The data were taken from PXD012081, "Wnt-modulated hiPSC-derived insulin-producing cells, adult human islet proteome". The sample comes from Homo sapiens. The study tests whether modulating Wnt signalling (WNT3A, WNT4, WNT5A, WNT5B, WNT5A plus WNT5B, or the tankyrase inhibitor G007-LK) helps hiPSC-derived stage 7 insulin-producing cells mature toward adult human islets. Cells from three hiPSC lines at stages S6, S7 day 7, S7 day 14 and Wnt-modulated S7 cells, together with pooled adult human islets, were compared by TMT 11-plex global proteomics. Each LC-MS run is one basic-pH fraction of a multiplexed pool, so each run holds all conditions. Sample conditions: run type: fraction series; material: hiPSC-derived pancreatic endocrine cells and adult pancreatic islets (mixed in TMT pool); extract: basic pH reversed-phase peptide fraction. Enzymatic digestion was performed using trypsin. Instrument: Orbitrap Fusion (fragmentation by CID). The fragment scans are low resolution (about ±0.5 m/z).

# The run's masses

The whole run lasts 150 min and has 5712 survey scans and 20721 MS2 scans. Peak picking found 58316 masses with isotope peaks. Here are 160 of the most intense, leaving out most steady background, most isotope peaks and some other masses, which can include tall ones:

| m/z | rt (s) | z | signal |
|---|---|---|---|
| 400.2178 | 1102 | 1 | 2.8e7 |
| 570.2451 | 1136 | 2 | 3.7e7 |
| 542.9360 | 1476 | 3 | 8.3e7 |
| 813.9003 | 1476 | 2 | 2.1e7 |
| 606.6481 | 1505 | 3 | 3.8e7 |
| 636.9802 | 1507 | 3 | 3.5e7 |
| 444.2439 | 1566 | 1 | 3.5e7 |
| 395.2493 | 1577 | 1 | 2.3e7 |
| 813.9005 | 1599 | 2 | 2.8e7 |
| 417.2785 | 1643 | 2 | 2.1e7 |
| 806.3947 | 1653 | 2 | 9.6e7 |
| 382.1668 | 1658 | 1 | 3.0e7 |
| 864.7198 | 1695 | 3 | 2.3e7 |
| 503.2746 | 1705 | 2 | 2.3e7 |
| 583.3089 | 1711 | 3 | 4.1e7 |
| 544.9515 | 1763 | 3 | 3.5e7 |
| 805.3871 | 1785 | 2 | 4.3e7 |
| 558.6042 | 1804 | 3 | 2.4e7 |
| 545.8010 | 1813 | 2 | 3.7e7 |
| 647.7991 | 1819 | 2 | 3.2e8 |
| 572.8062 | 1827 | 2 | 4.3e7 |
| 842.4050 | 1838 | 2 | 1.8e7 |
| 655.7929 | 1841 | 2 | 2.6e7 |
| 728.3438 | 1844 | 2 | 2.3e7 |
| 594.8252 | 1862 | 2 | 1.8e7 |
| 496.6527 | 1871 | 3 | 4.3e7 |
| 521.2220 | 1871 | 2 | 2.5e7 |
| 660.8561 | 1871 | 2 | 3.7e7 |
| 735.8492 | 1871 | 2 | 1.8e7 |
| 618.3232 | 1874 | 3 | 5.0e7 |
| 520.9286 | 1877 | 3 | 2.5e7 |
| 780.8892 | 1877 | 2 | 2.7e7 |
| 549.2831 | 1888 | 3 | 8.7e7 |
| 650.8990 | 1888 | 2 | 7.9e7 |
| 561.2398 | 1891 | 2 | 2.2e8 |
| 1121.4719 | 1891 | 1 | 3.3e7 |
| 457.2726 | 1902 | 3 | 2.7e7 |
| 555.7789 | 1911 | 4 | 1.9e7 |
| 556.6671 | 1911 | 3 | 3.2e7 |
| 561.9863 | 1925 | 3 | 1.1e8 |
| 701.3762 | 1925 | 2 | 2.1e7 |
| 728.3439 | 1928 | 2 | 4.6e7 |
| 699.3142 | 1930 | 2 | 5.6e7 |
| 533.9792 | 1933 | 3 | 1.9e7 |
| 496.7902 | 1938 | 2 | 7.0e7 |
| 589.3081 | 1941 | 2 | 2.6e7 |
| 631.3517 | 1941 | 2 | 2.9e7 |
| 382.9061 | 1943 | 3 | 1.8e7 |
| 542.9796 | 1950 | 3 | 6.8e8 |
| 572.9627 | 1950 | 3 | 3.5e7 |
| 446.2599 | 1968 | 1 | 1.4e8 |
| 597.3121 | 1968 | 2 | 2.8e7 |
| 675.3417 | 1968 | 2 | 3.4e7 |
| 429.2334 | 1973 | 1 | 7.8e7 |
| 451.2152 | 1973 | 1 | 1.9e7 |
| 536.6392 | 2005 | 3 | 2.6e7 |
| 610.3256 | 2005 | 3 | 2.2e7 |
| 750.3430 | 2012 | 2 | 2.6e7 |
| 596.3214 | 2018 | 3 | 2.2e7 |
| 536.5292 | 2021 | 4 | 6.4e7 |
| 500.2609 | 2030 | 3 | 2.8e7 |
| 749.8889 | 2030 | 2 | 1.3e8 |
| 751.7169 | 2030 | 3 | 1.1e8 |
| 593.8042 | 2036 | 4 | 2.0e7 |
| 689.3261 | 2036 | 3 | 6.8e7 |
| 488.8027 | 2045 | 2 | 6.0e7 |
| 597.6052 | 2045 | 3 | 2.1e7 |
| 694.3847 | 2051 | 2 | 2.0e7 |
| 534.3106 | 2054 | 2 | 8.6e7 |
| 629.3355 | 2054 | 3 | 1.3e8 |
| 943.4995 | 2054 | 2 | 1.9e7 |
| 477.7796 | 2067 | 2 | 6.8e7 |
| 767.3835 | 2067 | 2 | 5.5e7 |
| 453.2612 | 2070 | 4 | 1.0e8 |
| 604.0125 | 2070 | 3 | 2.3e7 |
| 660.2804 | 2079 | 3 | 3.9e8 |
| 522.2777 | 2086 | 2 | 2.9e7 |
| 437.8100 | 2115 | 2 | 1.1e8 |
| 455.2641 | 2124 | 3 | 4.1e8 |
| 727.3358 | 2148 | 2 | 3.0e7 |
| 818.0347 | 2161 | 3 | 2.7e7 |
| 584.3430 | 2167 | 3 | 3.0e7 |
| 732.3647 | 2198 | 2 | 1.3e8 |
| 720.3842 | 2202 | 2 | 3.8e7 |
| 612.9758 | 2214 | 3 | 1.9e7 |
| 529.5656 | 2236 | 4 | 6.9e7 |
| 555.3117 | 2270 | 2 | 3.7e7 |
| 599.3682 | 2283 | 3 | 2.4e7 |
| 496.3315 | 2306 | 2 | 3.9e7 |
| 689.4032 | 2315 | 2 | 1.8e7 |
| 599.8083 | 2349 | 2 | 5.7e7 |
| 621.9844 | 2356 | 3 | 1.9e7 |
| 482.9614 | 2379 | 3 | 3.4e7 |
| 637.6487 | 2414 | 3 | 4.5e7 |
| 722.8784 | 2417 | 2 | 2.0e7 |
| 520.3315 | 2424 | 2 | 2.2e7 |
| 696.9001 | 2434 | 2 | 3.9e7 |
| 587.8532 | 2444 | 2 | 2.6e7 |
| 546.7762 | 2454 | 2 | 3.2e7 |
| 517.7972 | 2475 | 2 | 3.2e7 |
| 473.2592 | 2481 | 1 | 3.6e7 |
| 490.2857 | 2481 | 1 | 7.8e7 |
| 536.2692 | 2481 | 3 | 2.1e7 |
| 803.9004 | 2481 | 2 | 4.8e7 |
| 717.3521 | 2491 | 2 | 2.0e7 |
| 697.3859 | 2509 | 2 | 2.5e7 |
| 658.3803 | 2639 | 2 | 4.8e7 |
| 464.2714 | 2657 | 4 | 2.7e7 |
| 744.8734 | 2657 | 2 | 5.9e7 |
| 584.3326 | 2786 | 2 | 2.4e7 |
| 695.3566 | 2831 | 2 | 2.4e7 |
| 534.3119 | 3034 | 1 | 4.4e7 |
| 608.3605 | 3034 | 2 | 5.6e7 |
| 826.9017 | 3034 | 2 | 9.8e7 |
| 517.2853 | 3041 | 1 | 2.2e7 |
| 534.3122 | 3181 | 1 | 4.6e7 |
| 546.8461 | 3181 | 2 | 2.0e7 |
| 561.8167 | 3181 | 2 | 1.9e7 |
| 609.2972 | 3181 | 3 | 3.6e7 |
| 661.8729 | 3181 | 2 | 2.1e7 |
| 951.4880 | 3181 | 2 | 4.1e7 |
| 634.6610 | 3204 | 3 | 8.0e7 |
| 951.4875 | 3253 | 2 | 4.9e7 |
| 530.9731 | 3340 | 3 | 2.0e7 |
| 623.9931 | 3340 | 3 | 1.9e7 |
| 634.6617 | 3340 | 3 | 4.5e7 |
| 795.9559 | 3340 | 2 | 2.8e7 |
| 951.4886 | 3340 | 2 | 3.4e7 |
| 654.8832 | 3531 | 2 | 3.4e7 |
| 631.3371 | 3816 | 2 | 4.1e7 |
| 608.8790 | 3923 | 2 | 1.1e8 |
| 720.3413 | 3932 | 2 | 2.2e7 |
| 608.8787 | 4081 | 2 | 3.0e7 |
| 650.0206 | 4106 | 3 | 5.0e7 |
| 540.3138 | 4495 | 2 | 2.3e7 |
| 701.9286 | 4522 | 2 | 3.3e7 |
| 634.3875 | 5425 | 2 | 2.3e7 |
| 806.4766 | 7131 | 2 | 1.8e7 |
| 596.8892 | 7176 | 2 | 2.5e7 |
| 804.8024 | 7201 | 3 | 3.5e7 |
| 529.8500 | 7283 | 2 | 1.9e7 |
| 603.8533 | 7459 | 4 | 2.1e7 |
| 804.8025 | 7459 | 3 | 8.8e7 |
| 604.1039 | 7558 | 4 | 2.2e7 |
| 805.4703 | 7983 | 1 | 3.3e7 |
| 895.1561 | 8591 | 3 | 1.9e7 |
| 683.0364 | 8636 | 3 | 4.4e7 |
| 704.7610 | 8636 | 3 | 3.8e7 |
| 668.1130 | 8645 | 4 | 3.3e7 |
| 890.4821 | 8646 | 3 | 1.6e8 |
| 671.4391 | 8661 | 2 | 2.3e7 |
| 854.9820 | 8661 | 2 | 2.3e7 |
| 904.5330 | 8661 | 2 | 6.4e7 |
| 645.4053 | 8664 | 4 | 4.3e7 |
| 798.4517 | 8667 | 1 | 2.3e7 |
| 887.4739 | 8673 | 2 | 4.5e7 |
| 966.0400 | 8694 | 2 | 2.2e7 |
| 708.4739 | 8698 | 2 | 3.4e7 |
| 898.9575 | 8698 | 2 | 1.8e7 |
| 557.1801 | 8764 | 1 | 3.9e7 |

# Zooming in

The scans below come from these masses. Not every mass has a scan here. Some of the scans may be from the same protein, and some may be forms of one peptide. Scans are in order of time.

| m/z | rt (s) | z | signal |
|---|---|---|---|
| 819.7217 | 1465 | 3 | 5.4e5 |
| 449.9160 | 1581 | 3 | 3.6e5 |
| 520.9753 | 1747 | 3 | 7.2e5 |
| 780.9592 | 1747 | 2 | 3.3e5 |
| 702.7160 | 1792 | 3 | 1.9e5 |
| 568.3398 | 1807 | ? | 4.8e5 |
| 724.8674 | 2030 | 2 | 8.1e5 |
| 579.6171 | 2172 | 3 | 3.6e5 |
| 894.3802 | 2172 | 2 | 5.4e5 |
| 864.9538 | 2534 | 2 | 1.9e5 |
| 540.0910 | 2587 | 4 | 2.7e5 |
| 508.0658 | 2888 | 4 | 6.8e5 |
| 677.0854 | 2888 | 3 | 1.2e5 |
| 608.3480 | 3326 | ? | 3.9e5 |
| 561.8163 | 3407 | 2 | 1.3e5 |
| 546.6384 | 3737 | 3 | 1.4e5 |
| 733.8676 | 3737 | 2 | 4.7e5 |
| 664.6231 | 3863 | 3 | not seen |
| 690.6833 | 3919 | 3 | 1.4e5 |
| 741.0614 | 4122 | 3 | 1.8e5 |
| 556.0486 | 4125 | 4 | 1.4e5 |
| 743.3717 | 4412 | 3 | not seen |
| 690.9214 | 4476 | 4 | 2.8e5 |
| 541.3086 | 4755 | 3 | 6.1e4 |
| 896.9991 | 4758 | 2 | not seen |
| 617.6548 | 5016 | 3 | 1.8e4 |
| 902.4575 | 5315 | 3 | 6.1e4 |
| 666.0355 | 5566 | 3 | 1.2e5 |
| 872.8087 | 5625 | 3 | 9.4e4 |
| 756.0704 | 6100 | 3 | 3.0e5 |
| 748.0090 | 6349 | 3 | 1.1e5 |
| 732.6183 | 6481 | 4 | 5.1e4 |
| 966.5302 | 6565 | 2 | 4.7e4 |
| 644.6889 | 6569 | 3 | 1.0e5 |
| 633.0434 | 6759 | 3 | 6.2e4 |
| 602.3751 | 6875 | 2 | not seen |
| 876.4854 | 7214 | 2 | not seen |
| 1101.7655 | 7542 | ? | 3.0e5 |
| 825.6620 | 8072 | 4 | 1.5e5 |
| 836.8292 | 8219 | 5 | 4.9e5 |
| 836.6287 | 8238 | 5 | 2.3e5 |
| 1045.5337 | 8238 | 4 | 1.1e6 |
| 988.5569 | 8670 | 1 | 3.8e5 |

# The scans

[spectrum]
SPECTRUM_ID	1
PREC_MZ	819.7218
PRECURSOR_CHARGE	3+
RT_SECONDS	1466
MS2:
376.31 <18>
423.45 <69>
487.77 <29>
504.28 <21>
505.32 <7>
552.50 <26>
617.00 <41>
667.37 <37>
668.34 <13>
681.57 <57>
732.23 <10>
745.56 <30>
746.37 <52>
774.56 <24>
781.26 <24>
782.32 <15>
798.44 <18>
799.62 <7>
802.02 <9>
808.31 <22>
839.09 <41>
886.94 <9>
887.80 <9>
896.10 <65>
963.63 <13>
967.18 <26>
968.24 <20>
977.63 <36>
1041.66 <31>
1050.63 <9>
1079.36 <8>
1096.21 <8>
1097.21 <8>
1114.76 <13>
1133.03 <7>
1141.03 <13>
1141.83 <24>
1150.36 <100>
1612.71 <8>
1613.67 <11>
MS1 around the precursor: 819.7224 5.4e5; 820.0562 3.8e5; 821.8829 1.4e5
Best candidate: (+229.16)-SQREDEEEEEGENYQK(+229.16)
Posterior probability: 0.99
Interpreted peaks: 376.31: y1 | 504.28: y2 | 667.37: y3 | 781.26: y4 | 967.18: y6 | 1096.21: y7 | 1612.71: y11 | 423.45: b5(2+) | 487.77: b6(2+) | 552.50: b7(2+) | 617.00: b8(2+) | 681.57: b9(2+) | 745.56: b10(2+) | 774.56: b11(2+) | 839.09: b12(2+) | 896.10: b13(2+) | 977.63: b14(2+) | 1041.66: b15(2+) | 1079.36: y7-17 | 886.94: b13-18(2+) | 505.32: y2+i | 668.34: y3+i | 782.32: y4+i | 968.24: y6+i

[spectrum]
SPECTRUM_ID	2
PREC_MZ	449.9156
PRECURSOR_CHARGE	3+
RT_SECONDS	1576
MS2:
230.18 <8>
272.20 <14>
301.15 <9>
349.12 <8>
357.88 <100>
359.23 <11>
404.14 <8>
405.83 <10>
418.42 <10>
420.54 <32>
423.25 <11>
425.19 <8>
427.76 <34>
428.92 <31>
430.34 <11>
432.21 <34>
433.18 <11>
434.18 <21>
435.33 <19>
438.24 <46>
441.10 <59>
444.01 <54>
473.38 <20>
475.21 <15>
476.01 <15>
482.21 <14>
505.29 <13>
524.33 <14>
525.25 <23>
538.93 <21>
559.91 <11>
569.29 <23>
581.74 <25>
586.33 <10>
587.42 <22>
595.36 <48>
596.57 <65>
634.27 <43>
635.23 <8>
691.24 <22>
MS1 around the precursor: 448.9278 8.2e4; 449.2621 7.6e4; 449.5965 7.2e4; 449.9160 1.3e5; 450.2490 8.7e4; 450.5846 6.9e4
Best candidate: (+229.16)-AFGEGASARPR
Posterior probability: 0.99
Interpreted peaks: 272.20: y2 | 586.33: y5 | 357.88: y7(2+) | 524.33: y10(2+) | 301.15: b1 | 505.29: b3 | 634.27: b4 | 691.24: b5 | 425.19: b7(2+) | 538.93: b9(2+) | 587.42: b10(2+) | 482.21: y4-17 | 444.01: precursor-18(3+) | 635.23: b4+i

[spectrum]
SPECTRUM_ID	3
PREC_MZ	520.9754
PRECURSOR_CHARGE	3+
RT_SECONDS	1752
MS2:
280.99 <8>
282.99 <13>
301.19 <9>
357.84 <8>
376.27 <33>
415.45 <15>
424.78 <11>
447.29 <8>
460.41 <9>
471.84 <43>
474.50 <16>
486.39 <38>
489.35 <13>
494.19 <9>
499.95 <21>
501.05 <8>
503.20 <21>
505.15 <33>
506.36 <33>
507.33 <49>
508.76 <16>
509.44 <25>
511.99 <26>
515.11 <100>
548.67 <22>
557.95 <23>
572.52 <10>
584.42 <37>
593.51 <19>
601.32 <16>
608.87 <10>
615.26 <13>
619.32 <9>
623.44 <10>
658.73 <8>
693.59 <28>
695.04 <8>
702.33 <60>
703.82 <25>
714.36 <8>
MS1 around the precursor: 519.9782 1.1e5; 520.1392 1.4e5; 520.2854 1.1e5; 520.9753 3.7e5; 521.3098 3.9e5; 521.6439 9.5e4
Best candidate: (+229.16)-QQSQQIATAK(+229.16)
Posterior probability: 0.99
Interpreted peaks: 376.27: y1 | 447.29: y2 | 619.32: y4 | 486.39: b2 | 415.45: b5(2+) | 471.84: b6(2+) | 507.33: b7(2+) | 557.95: b8(2+) | 357.84: y5-18(2+) | 584.42: b9-18(2+) | 593.51: b9(2+) or y9-18(2+) | 515.11: precursor-18(3+)

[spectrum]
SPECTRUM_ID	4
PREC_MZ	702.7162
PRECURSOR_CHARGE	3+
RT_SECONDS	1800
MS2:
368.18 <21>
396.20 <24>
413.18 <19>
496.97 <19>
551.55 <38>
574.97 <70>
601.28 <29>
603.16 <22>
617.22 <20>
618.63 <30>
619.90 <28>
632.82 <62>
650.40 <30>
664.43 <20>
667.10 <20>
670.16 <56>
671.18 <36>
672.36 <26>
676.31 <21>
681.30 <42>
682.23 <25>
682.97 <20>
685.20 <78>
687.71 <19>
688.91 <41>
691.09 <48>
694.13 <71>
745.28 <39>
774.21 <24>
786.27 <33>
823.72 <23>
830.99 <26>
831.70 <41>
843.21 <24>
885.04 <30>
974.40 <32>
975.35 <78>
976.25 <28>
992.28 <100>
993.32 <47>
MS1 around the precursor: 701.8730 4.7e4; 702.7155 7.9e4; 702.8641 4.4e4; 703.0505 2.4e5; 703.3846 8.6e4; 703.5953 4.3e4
Best candidate: (+229.16)-QQEQ(+0.98)K(+229.16)YPQGVASQR
Posterior probability: 0.45
Alternatives: (+229.16)-QQ(+0.98)EQK(+229.16)YPQGVASQR (prob. 0.30); (+229.16)-Q(+0.98)QEQK(+229.16)YPQGVASQR (prob. 0.15)
The doubt is over which residue is modified.
Interpreted peaks (best match): 617.22: y6 | 551.55: b5(2+) | 632.82: b6(2+) | 681.30: b7(2+) | 774.21: b9(2+) | 823.72: b10(2+) | 745.28: y7 or b8(2+)

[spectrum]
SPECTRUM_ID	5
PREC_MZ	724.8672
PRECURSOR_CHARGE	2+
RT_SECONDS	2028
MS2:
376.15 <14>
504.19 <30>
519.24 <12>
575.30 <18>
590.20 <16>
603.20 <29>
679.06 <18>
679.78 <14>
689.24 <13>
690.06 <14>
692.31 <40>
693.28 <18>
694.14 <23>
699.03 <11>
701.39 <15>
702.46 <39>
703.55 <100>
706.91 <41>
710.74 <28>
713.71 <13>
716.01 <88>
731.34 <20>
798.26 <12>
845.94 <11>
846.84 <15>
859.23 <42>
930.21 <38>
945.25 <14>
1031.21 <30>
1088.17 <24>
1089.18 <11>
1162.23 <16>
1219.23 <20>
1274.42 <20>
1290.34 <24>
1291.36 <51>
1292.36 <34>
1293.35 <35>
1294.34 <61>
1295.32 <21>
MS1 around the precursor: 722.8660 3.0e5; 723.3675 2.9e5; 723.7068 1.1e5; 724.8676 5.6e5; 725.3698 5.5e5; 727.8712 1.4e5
Best candidate: (+229.16)-GGC(+57.02)VQQATGWR
Posterior probability: 0.99
Interpreted peaks: 519.24: y4 | 590.20: y5 | 945.25: y8 | 1162.23: y10 | 504.19: b3 | 603.20: b4 | 731.34: b5 | 859.23: b6 | 930.21: b7 | 1031.21: b8 | 1274.42: b10 | 1088.17: b9 or y9-17 | 716.01: precursor-18(2+)

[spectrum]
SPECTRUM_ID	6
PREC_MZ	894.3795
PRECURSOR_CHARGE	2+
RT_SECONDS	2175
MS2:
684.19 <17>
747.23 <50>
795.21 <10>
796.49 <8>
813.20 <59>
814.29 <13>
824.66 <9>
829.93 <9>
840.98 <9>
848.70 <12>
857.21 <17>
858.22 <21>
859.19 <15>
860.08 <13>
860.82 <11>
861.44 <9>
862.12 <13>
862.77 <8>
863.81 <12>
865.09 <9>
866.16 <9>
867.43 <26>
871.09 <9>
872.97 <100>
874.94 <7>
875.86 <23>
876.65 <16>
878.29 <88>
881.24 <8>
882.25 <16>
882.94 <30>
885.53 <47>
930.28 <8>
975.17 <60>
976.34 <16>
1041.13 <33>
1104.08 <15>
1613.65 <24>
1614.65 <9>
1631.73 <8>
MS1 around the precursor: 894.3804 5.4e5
Best candidate: (+229.16)-NC(+57.02)QDIDEC(+57.02)SFDR
Posterior probability: 0.90
Interpreted peaks: 684.19: y5 | 813.20: y6 | 1041.13: y8 | 747.23: b4 | 975.17: b6 | 1613.65: b11 | 795.21: y6-18 | 885.53: precursor-18(2+) | 814.29: y6+i | 976.34: b6+i | 1614.65: b11+i

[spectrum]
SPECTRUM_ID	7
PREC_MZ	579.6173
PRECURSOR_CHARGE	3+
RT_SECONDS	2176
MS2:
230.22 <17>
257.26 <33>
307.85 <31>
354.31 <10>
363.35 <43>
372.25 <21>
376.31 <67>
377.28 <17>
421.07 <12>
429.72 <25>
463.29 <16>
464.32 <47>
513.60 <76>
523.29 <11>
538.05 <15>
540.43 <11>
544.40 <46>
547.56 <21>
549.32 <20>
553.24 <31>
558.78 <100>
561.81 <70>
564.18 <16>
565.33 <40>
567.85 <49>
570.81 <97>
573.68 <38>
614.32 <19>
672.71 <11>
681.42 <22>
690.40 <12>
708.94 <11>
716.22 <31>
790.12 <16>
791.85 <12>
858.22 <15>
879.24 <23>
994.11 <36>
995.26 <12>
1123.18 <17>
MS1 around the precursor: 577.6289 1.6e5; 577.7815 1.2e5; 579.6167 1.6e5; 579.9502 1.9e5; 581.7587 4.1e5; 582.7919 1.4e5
Best candidate: (+229.16)-YC(+57.02)YYN(+0.98)ETHK(+229.16)
Posterior probability: 0.99
Interpreted peaks: 376.31: y1 | 257.26: y2(2+) | 614.32: y3 | 307.85: y3(2+) | 372.25: y4(2+) | 858.22: y5 | 429.72: y5(2+) | 553.24: b2 | 716.22: b3 | 879.24: b4 | 1123.18: b6 | 681.42: b8(2+) | 573.68: precursor-18(3+) | 377.28: y1+i

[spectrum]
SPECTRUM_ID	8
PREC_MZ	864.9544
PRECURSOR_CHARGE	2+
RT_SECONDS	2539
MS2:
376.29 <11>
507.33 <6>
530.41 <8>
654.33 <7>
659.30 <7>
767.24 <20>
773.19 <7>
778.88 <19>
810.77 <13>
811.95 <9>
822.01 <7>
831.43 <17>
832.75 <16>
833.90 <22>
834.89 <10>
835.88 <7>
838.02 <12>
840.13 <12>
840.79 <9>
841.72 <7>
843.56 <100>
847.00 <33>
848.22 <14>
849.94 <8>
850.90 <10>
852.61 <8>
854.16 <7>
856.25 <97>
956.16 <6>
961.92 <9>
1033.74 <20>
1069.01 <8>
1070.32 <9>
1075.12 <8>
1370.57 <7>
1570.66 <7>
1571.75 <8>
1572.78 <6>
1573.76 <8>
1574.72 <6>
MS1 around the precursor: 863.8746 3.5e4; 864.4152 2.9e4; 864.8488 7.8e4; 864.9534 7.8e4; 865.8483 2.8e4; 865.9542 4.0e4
Best candidate: (+229.16)-EATQNSSQFMK(+229.16)
Posterior probability: 0.99
Interpreted peaks: 376.29: y1 | 507.33: y2 | 654.33: y3 | 1070.32: y7 | 1370.57: y10 | 659.30: b4 | 773.19: b5 | 843.56: b6-17 | 856.25: precursor-18(2+)

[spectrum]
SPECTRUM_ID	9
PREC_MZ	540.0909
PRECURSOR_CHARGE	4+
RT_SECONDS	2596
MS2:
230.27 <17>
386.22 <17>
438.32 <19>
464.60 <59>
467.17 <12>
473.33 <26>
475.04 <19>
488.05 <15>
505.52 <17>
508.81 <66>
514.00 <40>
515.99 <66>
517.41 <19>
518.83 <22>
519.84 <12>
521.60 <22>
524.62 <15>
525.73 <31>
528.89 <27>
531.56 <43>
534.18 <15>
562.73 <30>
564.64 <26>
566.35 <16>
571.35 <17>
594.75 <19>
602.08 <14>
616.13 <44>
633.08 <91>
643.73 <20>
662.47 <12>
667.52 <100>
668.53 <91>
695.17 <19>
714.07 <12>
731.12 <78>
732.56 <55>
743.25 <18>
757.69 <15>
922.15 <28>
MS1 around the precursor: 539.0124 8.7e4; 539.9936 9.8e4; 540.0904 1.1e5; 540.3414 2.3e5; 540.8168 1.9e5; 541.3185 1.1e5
Best candidate: (+229.16)-GK(+229.16)PSSDTVPK(+229.16)PK(+229.16)
Posterior probability: 0.98
Interpreted peaks: 473.33: y2 | 464.60: y4(2+) | 514.00: y5(2+) | 564.64: y6(2+) | 757.69: y10(2+) | 505.52: y10(3+) | 515.99: b6(2+) | 566.35: b7(2+) | 616.13: b8(2+) | 562.73: b10(3+)

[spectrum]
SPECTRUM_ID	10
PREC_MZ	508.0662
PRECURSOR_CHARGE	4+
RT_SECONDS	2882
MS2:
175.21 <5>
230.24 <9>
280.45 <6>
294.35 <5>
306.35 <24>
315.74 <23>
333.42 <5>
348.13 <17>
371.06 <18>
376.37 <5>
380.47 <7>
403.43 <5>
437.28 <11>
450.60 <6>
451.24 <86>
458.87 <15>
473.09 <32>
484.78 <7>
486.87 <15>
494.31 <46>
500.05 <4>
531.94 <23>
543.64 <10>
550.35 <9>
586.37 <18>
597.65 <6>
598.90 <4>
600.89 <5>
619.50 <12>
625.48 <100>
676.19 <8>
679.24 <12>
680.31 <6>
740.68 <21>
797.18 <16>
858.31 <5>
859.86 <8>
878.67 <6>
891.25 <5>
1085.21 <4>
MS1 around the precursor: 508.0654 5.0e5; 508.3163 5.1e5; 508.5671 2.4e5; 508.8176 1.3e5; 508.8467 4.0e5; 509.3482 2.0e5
Best candidate: (+229.16)-K(+229.16)K(+229.16)PPPDEIYVR
Posterior probability: 0.99
Interpreted peaks: 175.21: y1 | 437.28: y3 | 550.35: y4 | 679.24: y5 | 543.64: y9(2+) | 294.35: b1(2+) | 473.09: b2(2+) | 676.19: b6(2+) | 451.24: b6(3+) | 740.68: b7(2+) | 494.31: b7(3+) | 797.18: b8(2+) | 531.94: b8(3+) | 878.67: b9(2+) | 586.37: b9(3+) | 619.50: b10(3+) | 680.31: y5+i

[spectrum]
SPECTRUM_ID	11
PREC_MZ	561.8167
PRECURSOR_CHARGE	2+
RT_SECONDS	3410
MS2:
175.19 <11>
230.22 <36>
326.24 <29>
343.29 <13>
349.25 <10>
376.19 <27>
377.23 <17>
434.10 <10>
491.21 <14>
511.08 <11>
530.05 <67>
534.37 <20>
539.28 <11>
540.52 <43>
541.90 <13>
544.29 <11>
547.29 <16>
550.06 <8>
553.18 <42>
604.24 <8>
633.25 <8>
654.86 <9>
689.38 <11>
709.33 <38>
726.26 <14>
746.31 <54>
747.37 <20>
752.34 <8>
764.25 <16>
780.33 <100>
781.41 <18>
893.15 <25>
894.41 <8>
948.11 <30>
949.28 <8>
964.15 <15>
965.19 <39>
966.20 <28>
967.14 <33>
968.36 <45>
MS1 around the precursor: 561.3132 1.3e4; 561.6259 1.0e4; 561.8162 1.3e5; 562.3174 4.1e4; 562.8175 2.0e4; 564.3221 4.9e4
Best candidate: (+229.16)-FGGAFAPAR
Posterior probability: 0.99
Interpreted peaks: 175.19: y1 | 343.29: y3 | 689.38: y7 | 746.31: y8 | 434.10: b2 | 491.21: b3 | 709.33: b5 | 780.33: b6 | 544.29: b4-18 | 349.25: a1 | 752.34: a6 | 553.18: precursor-18(2+) | 747.37: y8+i | 781.41: b6+i

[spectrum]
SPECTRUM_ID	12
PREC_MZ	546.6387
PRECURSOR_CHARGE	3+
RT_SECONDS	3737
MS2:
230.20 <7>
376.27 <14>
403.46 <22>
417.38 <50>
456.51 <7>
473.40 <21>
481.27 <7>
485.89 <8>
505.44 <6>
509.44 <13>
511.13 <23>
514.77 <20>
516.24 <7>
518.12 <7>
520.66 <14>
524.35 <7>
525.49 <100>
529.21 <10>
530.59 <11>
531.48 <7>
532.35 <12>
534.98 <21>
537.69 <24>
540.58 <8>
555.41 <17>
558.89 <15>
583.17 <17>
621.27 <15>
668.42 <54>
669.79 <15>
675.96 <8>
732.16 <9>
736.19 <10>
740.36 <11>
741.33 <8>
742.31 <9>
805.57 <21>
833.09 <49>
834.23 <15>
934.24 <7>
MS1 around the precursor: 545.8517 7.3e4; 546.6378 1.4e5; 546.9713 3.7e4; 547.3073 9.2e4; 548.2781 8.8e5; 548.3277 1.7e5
Best candidate: (+229.16)-LLVIHPDC(+57.02)QSAR
Posterior probability: 0.99
Interpreted peaks: 621.27: y5 | 736.19: y6 | 417.38: y7(2+) | 485.89: y8(2+) | 456.51: b2 | 555.41: b3 | 668.42: b4 | 805.57: b5 | 403.46: b5(2+) | 509.44: b7(2+) | 540.58: precursor-18(3+)

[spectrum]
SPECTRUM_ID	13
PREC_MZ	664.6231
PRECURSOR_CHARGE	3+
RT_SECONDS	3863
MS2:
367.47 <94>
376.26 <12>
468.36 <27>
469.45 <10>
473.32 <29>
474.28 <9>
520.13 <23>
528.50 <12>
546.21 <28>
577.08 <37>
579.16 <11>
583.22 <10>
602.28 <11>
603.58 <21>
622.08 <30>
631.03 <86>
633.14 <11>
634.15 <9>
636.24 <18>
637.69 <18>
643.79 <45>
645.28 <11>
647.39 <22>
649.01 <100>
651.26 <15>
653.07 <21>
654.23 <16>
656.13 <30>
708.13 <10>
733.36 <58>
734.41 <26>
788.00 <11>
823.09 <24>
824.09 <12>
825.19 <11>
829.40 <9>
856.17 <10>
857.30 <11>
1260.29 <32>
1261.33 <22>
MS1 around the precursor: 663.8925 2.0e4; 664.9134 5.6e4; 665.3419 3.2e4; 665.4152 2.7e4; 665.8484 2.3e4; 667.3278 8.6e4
Best candidate: not identified

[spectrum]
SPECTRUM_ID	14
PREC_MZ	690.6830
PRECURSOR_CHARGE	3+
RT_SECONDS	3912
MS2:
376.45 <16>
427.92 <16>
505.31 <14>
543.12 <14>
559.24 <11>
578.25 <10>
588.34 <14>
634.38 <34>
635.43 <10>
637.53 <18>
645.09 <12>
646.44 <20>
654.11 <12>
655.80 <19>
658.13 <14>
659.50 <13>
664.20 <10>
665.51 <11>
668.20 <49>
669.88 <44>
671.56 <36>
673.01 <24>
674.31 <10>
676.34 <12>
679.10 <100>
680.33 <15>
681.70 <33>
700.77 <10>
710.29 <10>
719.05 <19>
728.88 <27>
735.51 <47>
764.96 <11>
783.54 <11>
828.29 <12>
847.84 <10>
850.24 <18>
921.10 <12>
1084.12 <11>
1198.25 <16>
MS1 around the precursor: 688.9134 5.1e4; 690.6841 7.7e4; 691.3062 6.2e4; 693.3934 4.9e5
Best candidate: (+229.16)-DGWVYYANHTEEK(+229.16)
Posterior probability: 0.99
Interpreted peaks: 376.45: y1 | 505.31: y2 | 634.38: y3 | 735.51: y4 | 588.34: b3 | 543.12: b7(2+) | 668.20: b9(2+) | 719.05: b10(2+) | 783.54: b11(2+) | 847.84: b12(2+) | 659.50: b9-18(2+) or a4 | 635.43: y3+i

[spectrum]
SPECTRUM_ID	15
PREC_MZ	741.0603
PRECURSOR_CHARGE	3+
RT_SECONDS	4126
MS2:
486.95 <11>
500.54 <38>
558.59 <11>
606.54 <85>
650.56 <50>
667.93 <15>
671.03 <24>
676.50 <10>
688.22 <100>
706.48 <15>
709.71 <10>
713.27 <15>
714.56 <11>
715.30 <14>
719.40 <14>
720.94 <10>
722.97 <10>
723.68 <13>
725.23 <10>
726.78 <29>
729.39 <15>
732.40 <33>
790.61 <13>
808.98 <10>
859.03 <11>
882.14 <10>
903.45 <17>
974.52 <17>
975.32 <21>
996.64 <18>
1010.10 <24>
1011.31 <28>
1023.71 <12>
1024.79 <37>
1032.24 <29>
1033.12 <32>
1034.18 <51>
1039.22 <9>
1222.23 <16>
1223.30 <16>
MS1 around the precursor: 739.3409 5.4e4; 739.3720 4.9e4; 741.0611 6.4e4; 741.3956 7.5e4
Best candidate: (+229.16)-STSHK(+229.16)PDEIYGMIER
Posterior probability: 0.99
Interpreted peaks: 790.61: y11(2+) | 859.03: y12(2+) | 500.54: b5(2+) | 606.54: b7(2+) | 671.03: b8(2+) | 808.98: b10(2+) | 903.45: b12(2+)

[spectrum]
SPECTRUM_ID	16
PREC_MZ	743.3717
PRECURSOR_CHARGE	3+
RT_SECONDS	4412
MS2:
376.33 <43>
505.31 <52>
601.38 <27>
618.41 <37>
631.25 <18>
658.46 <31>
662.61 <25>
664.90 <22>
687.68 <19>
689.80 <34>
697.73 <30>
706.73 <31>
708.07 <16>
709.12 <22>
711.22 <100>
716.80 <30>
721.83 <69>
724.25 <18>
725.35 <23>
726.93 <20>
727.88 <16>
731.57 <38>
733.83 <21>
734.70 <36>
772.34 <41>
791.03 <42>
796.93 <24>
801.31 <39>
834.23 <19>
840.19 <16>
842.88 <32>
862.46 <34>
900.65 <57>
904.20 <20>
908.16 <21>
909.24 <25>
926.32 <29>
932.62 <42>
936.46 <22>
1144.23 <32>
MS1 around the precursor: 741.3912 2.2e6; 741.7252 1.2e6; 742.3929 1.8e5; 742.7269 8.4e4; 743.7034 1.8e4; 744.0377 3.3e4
Best candidate: (+229.16)-DNENVVN(+0.98)EYSSELEK(+229.16)
Posterior probability: 0.95
Interpreted peaks: 376.33: y1 | 505.31: y2 | 618.41: y3 | 664.90: y9(2+) | 801.31: b5 | 900.65: b6 | 697.73: b10(2+) | 862.46: b13(2+) | 601.38: y3-17 | 796.93: b12-18(2+)

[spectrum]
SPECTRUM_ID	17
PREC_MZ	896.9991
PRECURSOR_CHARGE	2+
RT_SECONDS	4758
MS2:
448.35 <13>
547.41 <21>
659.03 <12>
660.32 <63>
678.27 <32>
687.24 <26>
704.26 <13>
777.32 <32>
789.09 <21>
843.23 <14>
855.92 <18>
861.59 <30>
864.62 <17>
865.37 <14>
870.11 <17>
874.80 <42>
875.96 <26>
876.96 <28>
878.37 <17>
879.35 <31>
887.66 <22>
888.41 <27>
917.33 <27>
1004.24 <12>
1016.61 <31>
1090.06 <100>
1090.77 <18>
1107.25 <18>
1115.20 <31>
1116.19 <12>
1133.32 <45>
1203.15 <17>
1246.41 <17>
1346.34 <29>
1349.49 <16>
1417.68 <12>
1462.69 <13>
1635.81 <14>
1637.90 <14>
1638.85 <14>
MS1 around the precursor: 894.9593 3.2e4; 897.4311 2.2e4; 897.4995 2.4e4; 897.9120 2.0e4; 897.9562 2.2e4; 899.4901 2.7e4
Best candidate: (+229.16)-TLTDEQVVMGNK(+229.16)
Posterior probability: 0.99
Interpreted peaks: 547.41: y3 | 678.27: y4 | 777.32: y5 | 1004.24: y7 | 1133.32: y8 | 1349.49: y10 | 1462.69: y11 | 660.32: b4 | 789.09: b5 | 917.33: b6 | 1016.61: b7 | 1246.41: b9 | 1417.68: b11 | 887.66: precursor-18(2+)

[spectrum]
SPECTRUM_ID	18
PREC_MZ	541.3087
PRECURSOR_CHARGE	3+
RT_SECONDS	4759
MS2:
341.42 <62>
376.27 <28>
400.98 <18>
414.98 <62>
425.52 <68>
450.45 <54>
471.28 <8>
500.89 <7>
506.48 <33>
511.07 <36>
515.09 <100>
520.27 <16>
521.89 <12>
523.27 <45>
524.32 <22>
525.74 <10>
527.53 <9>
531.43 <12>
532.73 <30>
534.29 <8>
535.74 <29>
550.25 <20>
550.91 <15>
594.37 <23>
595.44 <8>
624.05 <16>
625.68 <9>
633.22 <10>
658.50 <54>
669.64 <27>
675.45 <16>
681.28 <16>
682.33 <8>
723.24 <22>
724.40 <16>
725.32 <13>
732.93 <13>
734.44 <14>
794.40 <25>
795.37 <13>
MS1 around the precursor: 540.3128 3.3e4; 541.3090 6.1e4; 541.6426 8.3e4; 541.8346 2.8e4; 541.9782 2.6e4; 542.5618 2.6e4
Best candidate: (+229.16)-SVQHFAEAFK(+229.16)
Posterior probability: 0.99
Interpreted peaks: 376.27: y1 | 523.27: y2 | 594.37: y3 | 723.24: y4 | 794.40: y5 | 471.28: y6(2+) | 681.28: b4 | 341.42: b4(2+) | 414.98: b5(2+) | 450.45: b6(2+) | 515.09: b7(2+) | 550.25: b8(2+) | 624.05: b9(2+) | 595.44: y3+i | 682.33: b4+i | 795.37: y5+i

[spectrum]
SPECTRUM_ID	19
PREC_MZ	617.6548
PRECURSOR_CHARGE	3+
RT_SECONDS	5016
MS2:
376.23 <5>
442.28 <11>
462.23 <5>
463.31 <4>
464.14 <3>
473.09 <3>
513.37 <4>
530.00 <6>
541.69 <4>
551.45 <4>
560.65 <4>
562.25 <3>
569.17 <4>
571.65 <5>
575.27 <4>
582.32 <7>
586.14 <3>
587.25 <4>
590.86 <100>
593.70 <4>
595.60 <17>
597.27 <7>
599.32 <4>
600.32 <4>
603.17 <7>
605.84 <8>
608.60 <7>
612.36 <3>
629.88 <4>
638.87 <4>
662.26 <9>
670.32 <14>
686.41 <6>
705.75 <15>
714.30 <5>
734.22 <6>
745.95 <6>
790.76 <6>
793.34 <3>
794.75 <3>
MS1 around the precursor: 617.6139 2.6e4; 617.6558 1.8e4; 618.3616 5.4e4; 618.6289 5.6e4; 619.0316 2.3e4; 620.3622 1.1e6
Best candidate: (+229.16)-INGTVTENMSLTDAR
Posterior probability: 0.90
Interpreted peaks: 462.23: y4 | 575.27: y5 | 662.26: y6 | 793.34: y7 | 714.30: b5 | 595.60: b9(2+)

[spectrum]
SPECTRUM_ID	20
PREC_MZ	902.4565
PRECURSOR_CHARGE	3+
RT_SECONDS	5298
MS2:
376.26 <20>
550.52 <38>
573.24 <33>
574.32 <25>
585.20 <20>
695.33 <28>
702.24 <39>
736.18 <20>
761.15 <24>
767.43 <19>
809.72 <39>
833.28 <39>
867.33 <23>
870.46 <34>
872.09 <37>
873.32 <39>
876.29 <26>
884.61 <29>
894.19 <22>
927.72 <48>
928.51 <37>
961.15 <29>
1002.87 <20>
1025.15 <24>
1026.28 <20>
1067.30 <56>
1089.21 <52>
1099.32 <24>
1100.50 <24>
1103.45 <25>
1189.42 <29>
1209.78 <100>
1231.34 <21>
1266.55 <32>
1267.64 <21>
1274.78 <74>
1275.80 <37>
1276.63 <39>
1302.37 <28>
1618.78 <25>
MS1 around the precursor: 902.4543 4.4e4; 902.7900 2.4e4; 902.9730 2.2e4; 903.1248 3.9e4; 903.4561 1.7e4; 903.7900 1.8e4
Best candidate: (+229.16)-VEDEMQVQEC(+57.02)EPEK(+229.16)VEIR
Posterior probability: 0.99
Interpreted peaks: 550.52: y7(2+) | 695.33: y9(2+) | 1002.87: y14(2+) | 1067.30: y15(2+) | 1189.42: y17(2+) | 573.24: b3 | 702.24: b4 | 833.28: b5 | 1209.78: b16(2+) | 1266.55: b17(2+) | 873.32: y12(2+) or y5

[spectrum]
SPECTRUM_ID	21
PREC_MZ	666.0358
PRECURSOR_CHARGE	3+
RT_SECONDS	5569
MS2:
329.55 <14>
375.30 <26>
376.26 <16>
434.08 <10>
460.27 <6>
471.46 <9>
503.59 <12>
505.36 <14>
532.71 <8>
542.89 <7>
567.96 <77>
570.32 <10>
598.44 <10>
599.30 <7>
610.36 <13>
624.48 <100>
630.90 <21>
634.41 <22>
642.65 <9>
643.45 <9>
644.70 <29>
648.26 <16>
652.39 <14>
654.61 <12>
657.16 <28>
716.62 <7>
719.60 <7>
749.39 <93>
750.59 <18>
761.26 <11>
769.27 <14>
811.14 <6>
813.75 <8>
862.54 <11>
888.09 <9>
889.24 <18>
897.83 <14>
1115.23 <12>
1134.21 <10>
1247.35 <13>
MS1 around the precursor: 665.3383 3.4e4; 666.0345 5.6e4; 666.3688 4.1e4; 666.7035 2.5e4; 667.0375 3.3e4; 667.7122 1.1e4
Best candidate: (+229.16)-RGVDYNAEIPFEK(+229.16)
Posterior probability: 0.99
Interpreted peaks: 376.26: y1 | 505.36: y2 | 652.39: y3 | 749.39: y4 | 375.30: y4(2+) | 862.54: y5 | 503.59: b7(2+) | 567.96: b8(2+) | 624.48: b9(2+) | 811.14: b12(2+) | 634.41: y3-18

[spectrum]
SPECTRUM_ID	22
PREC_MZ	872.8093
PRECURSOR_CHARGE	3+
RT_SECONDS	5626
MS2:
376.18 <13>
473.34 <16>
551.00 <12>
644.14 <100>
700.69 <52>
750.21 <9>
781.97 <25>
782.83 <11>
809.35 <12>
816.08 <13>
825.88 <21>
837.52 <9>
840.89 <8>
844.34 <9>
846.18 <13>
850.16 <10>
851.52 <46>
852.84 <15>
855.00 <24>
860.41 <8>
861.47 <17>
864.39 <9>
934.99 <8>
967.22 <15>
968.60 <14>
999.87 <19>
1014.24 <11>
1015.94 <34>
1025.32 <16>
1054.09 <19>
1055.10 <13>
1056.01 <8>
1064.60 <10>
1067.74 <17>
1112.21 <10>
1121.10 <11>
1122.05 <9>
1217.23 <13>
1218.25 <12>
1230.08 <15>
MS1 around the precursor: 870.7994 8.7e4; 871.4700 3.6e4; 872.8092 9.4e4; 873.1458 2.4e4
Best candidate: (+229.16)-AK(+229.16)ASLNGADIYSGC(+57.02)C(+57.02)TLK(+229.16)
Posterior probability: 0.99
Interpreted peaks: 376.18: y1 | 750.21: y4 | 967.22: y6 | 1054.09: y7 | 1217.23: y8 | 844.34: y13(2+) | 644.14: b9(2+) | 700.69: b10(2+) | 781.97: b11(2+) | 1014.24: b15(2+) | 1064.60: b16(2+) | 1121.10: b17(2+) | 1025.32: b6-18 | 816.08: b4 or b12-18(2+) | 1055.10: y7+i | 1218.25: y8+i

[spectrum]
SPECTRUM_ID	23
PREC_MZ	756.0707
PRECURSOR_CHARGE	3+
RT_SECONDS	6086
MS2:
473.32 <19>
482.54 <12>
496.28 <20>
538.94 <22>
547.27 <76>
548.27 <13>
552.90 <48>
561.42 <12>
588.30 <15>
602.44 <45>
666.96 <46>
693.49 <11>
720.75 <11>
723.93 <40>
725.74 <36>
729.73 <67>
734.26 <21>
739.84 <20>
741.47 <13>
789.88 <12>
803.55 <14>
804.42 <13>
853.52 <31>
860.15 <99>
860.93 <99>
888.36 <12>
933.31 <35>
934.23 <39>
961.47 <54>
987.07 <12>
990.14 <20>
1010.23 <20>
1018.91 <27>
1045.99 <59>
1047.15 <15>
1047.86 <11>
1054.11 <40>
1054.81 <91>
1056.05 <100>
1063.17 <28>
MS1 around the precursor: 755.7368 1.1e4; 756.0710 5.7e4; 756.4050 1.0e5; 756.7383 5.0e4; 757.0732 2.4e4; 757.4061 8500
Best candidate: (+229.16)-DSDSK(+229.16)LVENC(+57.02)VC(+57.02)LLR
Posterior probability: 0.99
Interpreted peaks: 934.23: y7 | 1063.17: y8 | 860.93: y12(2+) | 961.47: y14(2+) | 547.27: b3 | 496.28: b5(2+) | 552.90: b6(2+) | 602.44: b7(2+) | 666.96: b8(2+) | 723.93: b9(2+) | 853.52: b11(2+) | 933.31: b12(2+) | 990.14: b13(2+) | 548.27: b3+i

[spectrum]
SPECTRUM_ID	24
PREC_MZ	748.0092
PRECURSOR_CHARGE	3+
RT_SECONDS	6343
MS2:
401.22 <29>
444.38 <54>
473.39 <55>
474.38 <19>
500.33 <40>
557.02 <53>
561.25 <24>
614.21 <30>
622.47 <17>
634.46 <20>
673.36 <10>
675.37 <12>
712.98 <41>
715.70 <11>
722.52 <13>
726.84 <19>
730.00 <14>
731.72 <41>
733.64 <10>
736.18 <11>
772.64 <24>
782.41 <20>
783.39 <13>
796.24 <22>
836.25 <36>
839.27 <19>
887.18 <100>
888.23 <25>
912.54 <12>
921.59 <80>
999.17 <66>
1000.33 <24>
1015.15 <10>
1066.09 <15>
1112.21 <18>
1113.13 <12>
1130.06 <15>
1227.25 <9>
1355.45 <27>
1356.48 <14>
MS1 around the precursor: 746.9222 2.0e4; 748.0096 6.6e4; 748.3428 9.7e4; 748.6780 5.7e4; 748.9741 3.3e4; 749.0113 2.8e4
Best candidate: (+229.16)-FVMDGGYLDQPDNC(+57.02)PER
Posterior probability: 0.99
Interpreted peaks: 401.22: y3 | 561.25: y4 | 675.37: y5 | 887.18: y7 | 444.38: y7(2+) | 1015.15: y8 | 1130.06: y9 | 622.47: y10(2+) | 836.25: b6 | 999.17: b7 | 500.33: b7(2+) | 557.02: b8(2+) | 1227.25: b9 | 614.21: b9(2+) | 1355.45: b10 | 726.84: b11(2+) | 921.59: b14(2+) | 1112.21: b8 or y9-18 | 888.23: y7+i | 1000.33: b7+i | 1356.48: b10+i

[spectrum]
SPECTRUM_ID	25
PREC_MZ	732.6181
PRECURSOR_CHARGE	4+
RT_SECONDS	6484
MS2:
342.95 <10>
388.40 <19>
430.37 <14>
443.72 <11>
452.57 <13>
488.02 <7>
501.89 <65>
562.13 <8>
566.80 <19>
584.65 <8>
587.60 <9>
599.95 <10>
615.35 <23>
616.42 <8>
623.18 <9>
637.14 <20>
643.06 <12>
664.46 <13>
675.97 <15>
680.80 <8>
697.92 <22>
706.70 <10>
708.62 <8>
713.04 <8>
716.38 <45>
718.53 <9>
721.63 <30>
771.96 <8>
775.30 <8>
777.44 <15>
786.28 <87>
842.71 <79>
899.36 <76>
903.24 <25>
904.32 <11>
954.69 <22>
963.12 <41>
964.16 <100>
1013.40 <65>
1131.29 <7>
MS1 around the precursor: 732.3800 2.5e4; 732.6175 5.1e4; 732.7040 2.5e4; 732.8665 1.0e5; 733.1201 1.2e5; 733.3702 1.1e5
Best candidate: (+229.16)-SIANC(+57.02)QVELLENC(+57.02)GHSVVMERPR
Posterior probability: 0.99
Interpreted peaks: 664.46: y11(2+) | 721.63: y12(2+) | 786.28: y13(2+) | 842.71: y14(2+) | 562.13: y14(3+) | 899.36: y15(2+) | 599.95: y15(3+) | 963.12: y16(2+) | 1013.40: y17(2+) | 675.97: y17(3+) | 718.53: y18(3+) | 771.96: y19(3+) | 430.37: b2 | 615.35: b4 | 775.30: b5 | 388.40: b5(2+) | 501.89: b7(2+) | 954.69: y16-18(2+) | 616.42: b4+i

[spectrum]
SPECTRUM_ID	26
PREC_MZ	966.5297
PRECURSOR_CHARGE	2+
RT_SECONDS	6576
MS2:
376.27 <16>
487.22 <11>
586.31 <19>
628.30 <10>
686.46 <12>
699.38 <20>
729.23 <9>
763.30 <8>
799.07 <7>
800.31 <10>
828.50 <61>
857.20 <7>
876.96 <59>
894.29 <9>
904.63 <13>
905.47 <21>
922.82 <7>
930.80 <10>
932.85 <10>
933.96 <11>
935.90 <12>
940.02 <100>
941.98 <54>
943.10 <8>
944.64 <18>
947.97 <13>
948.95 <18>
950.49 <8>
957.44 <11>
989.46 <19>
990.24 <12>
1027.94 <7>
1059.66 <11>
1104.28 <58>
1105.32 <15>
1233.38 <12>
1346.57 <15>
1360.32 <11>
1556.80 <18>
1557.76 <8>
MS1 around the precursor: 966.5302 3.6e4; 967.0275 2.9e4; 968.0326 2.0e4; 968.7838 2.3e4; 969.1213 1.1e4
Best candidate: (+229.16)-EQVLEPMLNGTDK(+229.16)
Posterior probability: 0.99
Interpreted peaks: 376.27: y1 | 763.30: y5 | 1104.28: y8 | 1233.38: y9 | 1346.57: y10 | 487.22: b2 | 586.31: b3 | 699.38: b4 | 828.50: b5 | 1556.80: b12 | 989.46: y7-18 | 800.31: a5 | 957.44: precursor-18(2+) | 1105.32: y8+i | 1557.76: b12+i

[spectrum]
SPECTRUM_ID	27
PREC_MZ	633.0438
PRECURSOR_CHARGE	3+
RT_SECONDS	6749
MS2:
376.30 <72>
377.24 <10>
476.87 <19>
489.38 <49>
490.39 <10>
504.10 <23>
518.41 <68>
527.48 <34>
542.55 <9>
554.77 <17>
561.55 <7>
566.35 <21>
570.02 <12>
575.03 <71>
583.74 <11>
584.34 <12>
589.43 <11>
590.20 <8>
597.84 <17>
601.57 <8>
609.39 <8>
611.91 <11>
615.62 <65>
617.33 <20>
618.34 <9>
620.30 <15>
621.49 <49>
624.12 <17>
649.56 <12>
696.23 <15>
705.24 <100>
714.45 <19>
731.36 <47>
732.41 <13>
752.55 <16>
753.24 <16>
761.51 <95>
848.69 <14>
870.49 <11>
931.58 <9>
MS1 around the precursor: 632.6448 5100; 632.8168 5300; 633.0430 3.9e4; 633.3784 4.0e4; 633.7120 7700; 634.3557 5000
Best candidate: (+229.16)-IHETIETINQLK(+229.16)
Posterior probability: 0.99
Interpreted peaks: 376.30: y1 | 489.38: y2 | 617.33: y3 | 731.36: y4 | 609.39: b3 | 476.87: b6(2+) | 527.48: b7(2+) | 583.74: b8(2+) | 705.24: b10(2+) | 761.51: b11(2+) | 714.45: y4-17 | 518.41: b7-18(2+) | 575.03: b8-18(2+) | 752.55: b11-18(2+) | 377.24: y1+i | 490.39: y2+i | 618.34: y3+i | 732.41: y4+i

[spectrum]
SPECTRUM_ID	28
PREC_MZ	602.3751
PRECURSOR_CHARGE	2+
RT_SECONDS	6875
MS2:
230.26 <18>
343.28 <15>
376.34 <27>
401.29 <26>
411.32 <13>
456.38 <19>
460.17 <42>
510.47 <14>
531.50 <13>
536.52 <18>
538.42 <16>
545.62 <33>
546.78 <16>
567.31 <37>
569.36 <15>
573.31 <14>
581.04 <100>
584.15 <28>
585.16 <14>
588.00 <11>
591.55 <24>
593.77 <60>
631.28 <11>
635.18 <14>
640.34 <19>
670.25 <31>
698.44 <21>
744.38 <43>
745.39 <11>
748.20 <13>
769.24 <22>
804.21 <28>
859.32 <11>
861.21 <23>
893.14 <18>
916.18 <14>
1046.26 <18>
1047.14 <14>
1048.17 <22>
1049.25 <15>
Best candidate: (+229.16)-LLIAFQNR
Posterior probability: 0.95
Interpreted peaks: 635.18: y5 | 748.20: y6 | 861.21: y7 | 343.28: b1 | 456.38: b2 | 569.36: b3 | 640.34: b4 | 593.77: precursor-18(2+)

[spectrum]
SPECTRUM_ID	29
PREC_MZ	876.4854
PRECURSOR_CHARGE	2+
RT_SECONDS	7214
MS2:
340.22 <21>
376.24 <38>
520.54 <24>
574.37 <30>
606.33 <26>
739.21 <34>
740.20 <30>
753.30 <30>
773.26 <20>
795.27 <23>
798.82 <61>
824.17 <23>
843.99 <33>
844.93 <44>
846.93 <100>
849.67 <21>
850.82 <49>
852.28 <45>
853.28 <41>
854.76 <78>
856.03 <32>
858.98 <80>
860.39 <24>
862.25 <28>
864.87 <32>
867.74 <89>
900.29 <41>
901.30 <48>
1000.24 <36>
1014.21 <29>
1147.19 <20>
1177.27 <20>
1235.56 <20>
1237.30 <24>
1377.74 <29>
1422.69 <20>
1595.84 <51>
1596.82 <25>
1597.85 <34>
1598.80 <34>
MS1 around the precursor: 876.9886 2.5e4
Best candidate: (+229.16)-TGSTYIFFTEK(+229.16)
Posterior probability: 0.99
Interpreted peaks: 376.24: y1 | 606.33: y3 | 753.30: y4 | 900.29: y5 | 739.21: b5 | 852.28: b6 | 867.74: precursor-18(2+)

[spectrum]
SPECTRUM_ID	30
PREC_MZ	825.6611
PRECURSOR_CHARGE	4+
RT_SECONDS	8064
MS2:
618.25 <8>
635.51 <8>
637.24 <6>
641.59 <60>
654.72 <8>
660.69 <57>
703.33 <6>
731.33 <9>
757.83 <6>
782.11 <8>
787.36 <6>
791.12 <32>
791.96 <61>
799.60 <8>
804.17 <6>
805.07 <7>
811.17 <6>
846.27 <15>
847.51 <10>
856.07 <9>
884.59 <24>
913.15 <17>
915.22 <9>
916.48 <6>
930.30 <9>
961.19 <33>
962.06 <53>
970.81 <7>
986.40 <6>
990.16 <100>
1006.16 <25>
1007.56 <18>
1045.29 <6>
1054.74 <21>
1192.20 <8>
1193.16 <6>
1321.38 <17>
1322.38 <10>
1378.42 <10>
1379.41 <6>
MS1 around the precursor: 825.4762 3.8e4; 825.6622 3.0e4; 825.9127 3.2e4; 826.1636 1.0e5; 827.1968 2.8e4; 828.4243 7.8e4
Best candidate: (+229.16)-C(+57.02)VELDC(+57.02)WEGPGGEPVIYHGHTLTSK(+229.16)
Posterior probability: 0.99
Interpreted peaks: 915.22: y6 | 791.12: y12(2+) | 856.07: y13(2+) | 884.59: y14(2+) | 913.15: y15(2+) | 961.19: y16(2+) | 641.59: y16(3+) | 990.16: y17(2+) | 1054.74: y18(2+) | 970.81: y24(3+) | 618.25: b3 | 731.33: b4 | 846.27: b5 | 1006.16: b6 | 1192.20: b7 | 1321.38: b8 | 1378.42: b9 | 1322.38: b8+i | 1379.41: b9+i

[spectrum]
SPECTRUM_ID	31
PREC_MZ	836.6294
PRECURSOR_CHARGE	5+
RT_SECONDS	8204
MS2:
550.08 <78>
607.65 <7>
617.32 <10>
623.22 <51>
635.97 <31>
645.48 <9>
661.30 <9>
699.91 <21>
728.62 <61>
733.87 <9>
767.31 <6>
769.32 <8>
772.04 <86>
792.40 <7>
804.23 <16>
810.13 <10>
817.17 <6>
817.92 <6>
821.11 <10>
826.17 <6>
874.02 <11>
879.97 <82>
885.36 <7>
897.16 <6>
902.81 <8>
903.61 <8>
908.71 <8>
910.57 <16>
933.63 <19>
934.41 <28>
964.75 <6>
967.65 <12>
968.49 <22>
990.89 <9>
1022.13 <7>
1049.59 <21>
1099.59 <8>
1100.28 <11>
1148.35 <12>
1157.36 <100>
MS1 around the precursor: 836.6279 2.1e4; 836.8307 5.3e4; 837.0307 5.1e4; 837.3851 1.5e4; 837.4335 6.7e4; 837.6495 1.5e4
Best candidate: (+229.16)-LNVFK(+229.16)NDQDTWDYTNPNLSGQGDPGSNPNK(+229.16)R
Posterior probability: 0.99
Interpreted peaks: 550.08: y8(2+) | 607.65: y9(2+) | 635.97: y10(2+) | 699.91: y11(2+) | 728.62: y12(2+) | 772.04: y13(2+) | 885.36: y15(2+) | 934.41: y16(2+) | 623.22: y16(3+) | 990.89: y17(2+) | 661.30: y17(3+) | 645.48: b7(2+) | 910.57: b11(2+) | 968.49: b12(2+) | 1049.59: b13(2+) | 1100.28: b14(2+) | 1157.36: b15(2+) | 1148.35: b15-18(2+)

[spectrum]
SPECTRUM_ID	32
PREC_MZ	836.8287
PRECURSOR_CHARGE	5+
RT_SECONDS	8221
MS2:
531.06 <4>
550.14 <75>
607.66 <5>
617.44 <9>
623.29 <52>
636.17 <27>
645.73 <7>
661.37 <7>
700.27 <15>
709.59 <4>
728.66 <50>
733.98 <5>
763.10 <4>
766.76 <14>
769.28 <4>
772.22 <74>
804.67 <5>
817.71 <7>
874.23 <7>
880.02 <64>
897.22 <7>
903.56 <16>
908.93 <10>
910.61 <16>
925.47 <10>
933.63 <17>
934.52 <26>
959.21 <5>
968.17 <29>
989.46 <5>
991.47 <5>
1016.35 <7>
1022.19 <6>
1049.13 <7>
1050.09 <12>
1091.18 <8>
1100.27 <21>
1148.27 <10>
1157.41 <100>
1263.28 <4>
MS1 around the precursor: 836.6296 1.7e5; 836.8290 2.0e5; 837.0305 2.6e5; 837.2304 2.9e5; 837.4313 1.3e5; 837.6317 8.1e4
Best candidate: (+229.16)-LNVFK(+229.16)NDQDTWDYTNPNLSGQGDPGSNPNK(+229.16)R as its M+1 isotope
Posterior probability: 0.35
Alternatives: (+229.16)-LNVFK(+229.16)NDQDTWDYTNPNLSGQGDPGSNPN(+0.98)K(+229.16)R (prob. 0.25); (+229.16)-LNVFK(+229.16)NDQDTWDYTNPNLSGQGDPGSN(+0.98)PNK(+229.16)R (prob. 0.15); (+229.16)-LNVFK(+229.16)NDQDTWDYTNPN(+0.98)LSGQGDPGSNPNK(+229.16)R (prob. 0.10)
The extra dalton could be deamidation or an isotope peak.
Interpreted peaks (best match): 550.14: y8(2+) | 636.17: y10(2+) | 728.66: y12(2+) | 772.22: y13(2+) | 623.29: y16(3+) | 531.06: b5(2+) | 709.59: b8(2+) | 766.76: b9(2+) | 817.71: b10(2+) | 910.61: b11(2+) | 968.17: b12(2+) | 1100.27: b14(2+) | 1157.41: b15(2+) | 1148.27: b15-18(2+) | 925.47: y16-17(2+) or y16-18(2+)

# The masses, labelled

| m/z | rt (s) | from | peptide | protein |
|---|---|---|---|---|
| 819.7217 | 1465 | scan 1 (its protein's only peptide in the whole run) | (+229.16)-SQREDEEEEEGENYQK(+229.16) | CHGB (rests on one peptide) |
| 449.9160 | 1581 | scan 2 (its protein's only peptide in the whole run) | (+229.16)-AFGEGASARPR | CFC1B (or a close relative) (rests on one peptide) |
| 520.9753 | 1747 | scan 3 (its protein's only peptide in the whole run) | (+229.16)-QQSQQIATAK(+229.16) | ARHGAP35 (rests on one peptide) |
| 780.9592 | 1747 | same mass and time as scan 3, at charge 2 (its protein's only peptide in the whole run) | (+229.16)-QQSQQIATAK(+229.16) | ARHGAP35 (rests on one peptide) |
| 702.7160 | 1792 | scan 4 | (+229.16)-QQEQ(+0.98)K(+229.16)YPQGVASQR (site uncertain) | IGF2BP2 |
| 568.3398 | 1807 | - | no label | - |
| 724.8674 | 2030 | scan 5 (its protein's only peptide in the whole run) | (+229.16)-GGC(+57.02)VQQATGWR | RBM6 (rests on one peptide) |
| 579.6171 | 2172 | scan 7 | (+229.16)-YC(+57.02)YYN(+0.98)ETHK(+229.16) | NAT10 |
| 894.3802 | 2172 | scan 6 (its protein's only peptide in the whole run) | (+229.16)-NC(+57.02)QDIDEC(+57.02)SFDR | SCUBE3 (rests on one peptide) |
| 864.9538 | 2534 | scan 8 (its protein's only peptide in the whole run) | (+229.16)-EATQNSSQFMK(+229.16) | TAF6L (rests on one peptide) |
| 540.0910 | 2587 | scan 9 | (+229.16)-GK(+229.16)PSSDTVPK(+229.16)PK(+229.16) | TOP2B |
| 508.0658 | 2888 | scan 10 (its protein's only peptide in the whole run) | (+229.16)-K(+229.16)K(+229.16)PPPDEIYVR | GSTA4 (rests on one peptide) |
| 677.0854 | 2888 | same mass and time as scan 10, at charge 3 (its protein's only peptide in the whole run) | (+229.16)-K(+229.16)K(+229.16)PPPDEIYVR | GSTA4 (rests on one peptide) |
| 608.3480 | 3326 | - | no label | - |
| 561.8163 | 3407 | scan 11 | (+229.16)-FGGAFAPAR | PLCD3 |
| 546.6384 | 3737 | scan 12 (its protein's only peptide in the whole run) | (+229.16)-LLVIHPDC(+57.02)QSAR | TRIM71 (rests on one peptide) |
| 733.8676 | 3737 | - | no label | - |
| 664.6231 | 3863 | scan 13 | no label | - |
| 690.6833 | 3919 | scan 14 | (+229.16)-DGWVYYANHTEEK(+229.16) | WWOX |
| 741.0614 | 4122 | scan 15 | (+229.16)-STSHK(+229.16)PDEIYGMIER | METTL3 |
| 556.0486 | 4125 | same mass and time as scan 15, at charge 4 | (+229.16)-STSHK(+229.16)PDEIYGMIER | METTL3 |
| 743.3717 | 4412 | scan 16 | (+229.16)-DNENVVN(+0.98)EYSSELEK(+229.16) | FGB |
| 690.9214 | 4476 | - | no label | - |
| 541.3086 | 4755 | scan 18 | (+229.16)-SVQHFAEAFK(+229.16) | WWOX |
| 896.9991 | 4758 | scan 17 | (+229.16)-TLTDEQVVMGNK(+229.16) | VPS8 |
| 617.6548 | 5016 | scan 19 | (+229.16)-INGTVTENMSLTDAR | TJP2 |
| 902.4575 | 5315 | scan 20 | (+229.16)-VEDEMQVQEC(+57.02)EPEK(+229.16)VEIR | KANK1 |
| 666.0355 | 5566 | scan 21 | (+229.16)-RGVDYNAEIPFEK(+229.16) | CDC5L |
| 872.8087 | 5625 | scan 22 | (+229.16)-AK(+229.16)ASLNGADIYSGC(+57.02)C(+57.02)TLK(+229.16) | HNRNPL |
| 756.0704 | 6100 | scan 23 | (+229.16)-DSDSK(+229.16)LVENC(+57.02)VC(+57.02)LLR | CTNND1 |
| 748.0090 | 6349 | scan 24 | (+229.16)-FVMDGGYLDQPDNC(+57.02)PER | INSR |
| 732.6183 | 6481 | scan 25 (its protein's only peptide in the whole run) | (+229.16)-SIANC(+57.02)QVELLENC(+57.02)GHSVVMERPR | ABHD6 (rests on one peptide) |
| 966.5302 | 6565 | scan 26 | (+229.16)-EQVLEPMLNGTDK(+229.16) | TOP2B |
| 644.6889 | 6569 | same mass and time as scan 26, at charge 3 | (+229.16)-EQVLEPMLNGTDK(+229.16) | TOP2B |
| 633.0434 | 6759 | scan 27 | (+229.16)-IHETIETINQLK(+229.16) | SMARCD1 |
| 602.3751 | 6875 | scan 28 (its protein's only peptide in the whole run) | (+229.16)-LLIAFQNR | CBX4 (rests on one peptide) |
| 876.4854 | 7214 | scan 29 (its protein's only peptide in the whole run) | (+229.16)-TGSTYIFFTEK(+229.16) | PDGFRL (rests on one peptide) |
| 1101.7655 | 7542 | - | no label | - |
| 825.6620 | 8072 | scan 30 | (+229.16)-C(+57.02)VELDC(+57.02)WEGPGGEPVIYHGHTLTSK(+229.16) | PLCD3 |
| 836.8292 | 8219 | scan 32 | (+229.16)-LNVFK(+229.16)NDQDTWDYTNPNLSGQGDPGSNPNK(+229.16)R as its M+1 isotope (uncertain) | HNRNPL |
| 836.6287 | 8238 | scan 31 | (+229.16)-LNVFK(+229.16)NDQDTWDYTNPNLSGQGDPGSNPNK(+229.16)R | HNRNPL |
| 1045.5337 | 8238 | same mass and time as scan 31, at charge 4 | (+229.16)-LNVFK(+229.16)NDQDTWDYTNPNLSGQGDPGSNPNK(+229.16)R | HNRNPL |
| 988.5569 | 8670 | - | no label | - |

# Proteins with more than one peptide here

- Scans 9 and 26: 2 peptides of DNA topoisomerase 2-beta (TOP2B, Q02880). These scans cover residues 958-970 and 1497-1508 of its 1626 residues.
- Scans 11 and 30: 2 peptides of 1-phosphatidylinositol 4,5-bisphosphate phosphodiesterase delta-3 (PLCD3, Q8N3E9). These scans cover residues 129-137 and 380-404 of its 789 residues.
- Scans 14 and 18: 2 peptides of WW domain-containing oxidoreductase (WWOX, Q9NZC7). These scans cover residues 29-41 and 189-198 of its 414 residues.
- Scans 22, 31 and 32: 2 peptides of Heterogeneous nuclear ribonucleoprotein L (HNRNPL, P14866). These scans cover residues 247-264 and 273-303 of its 589 residues.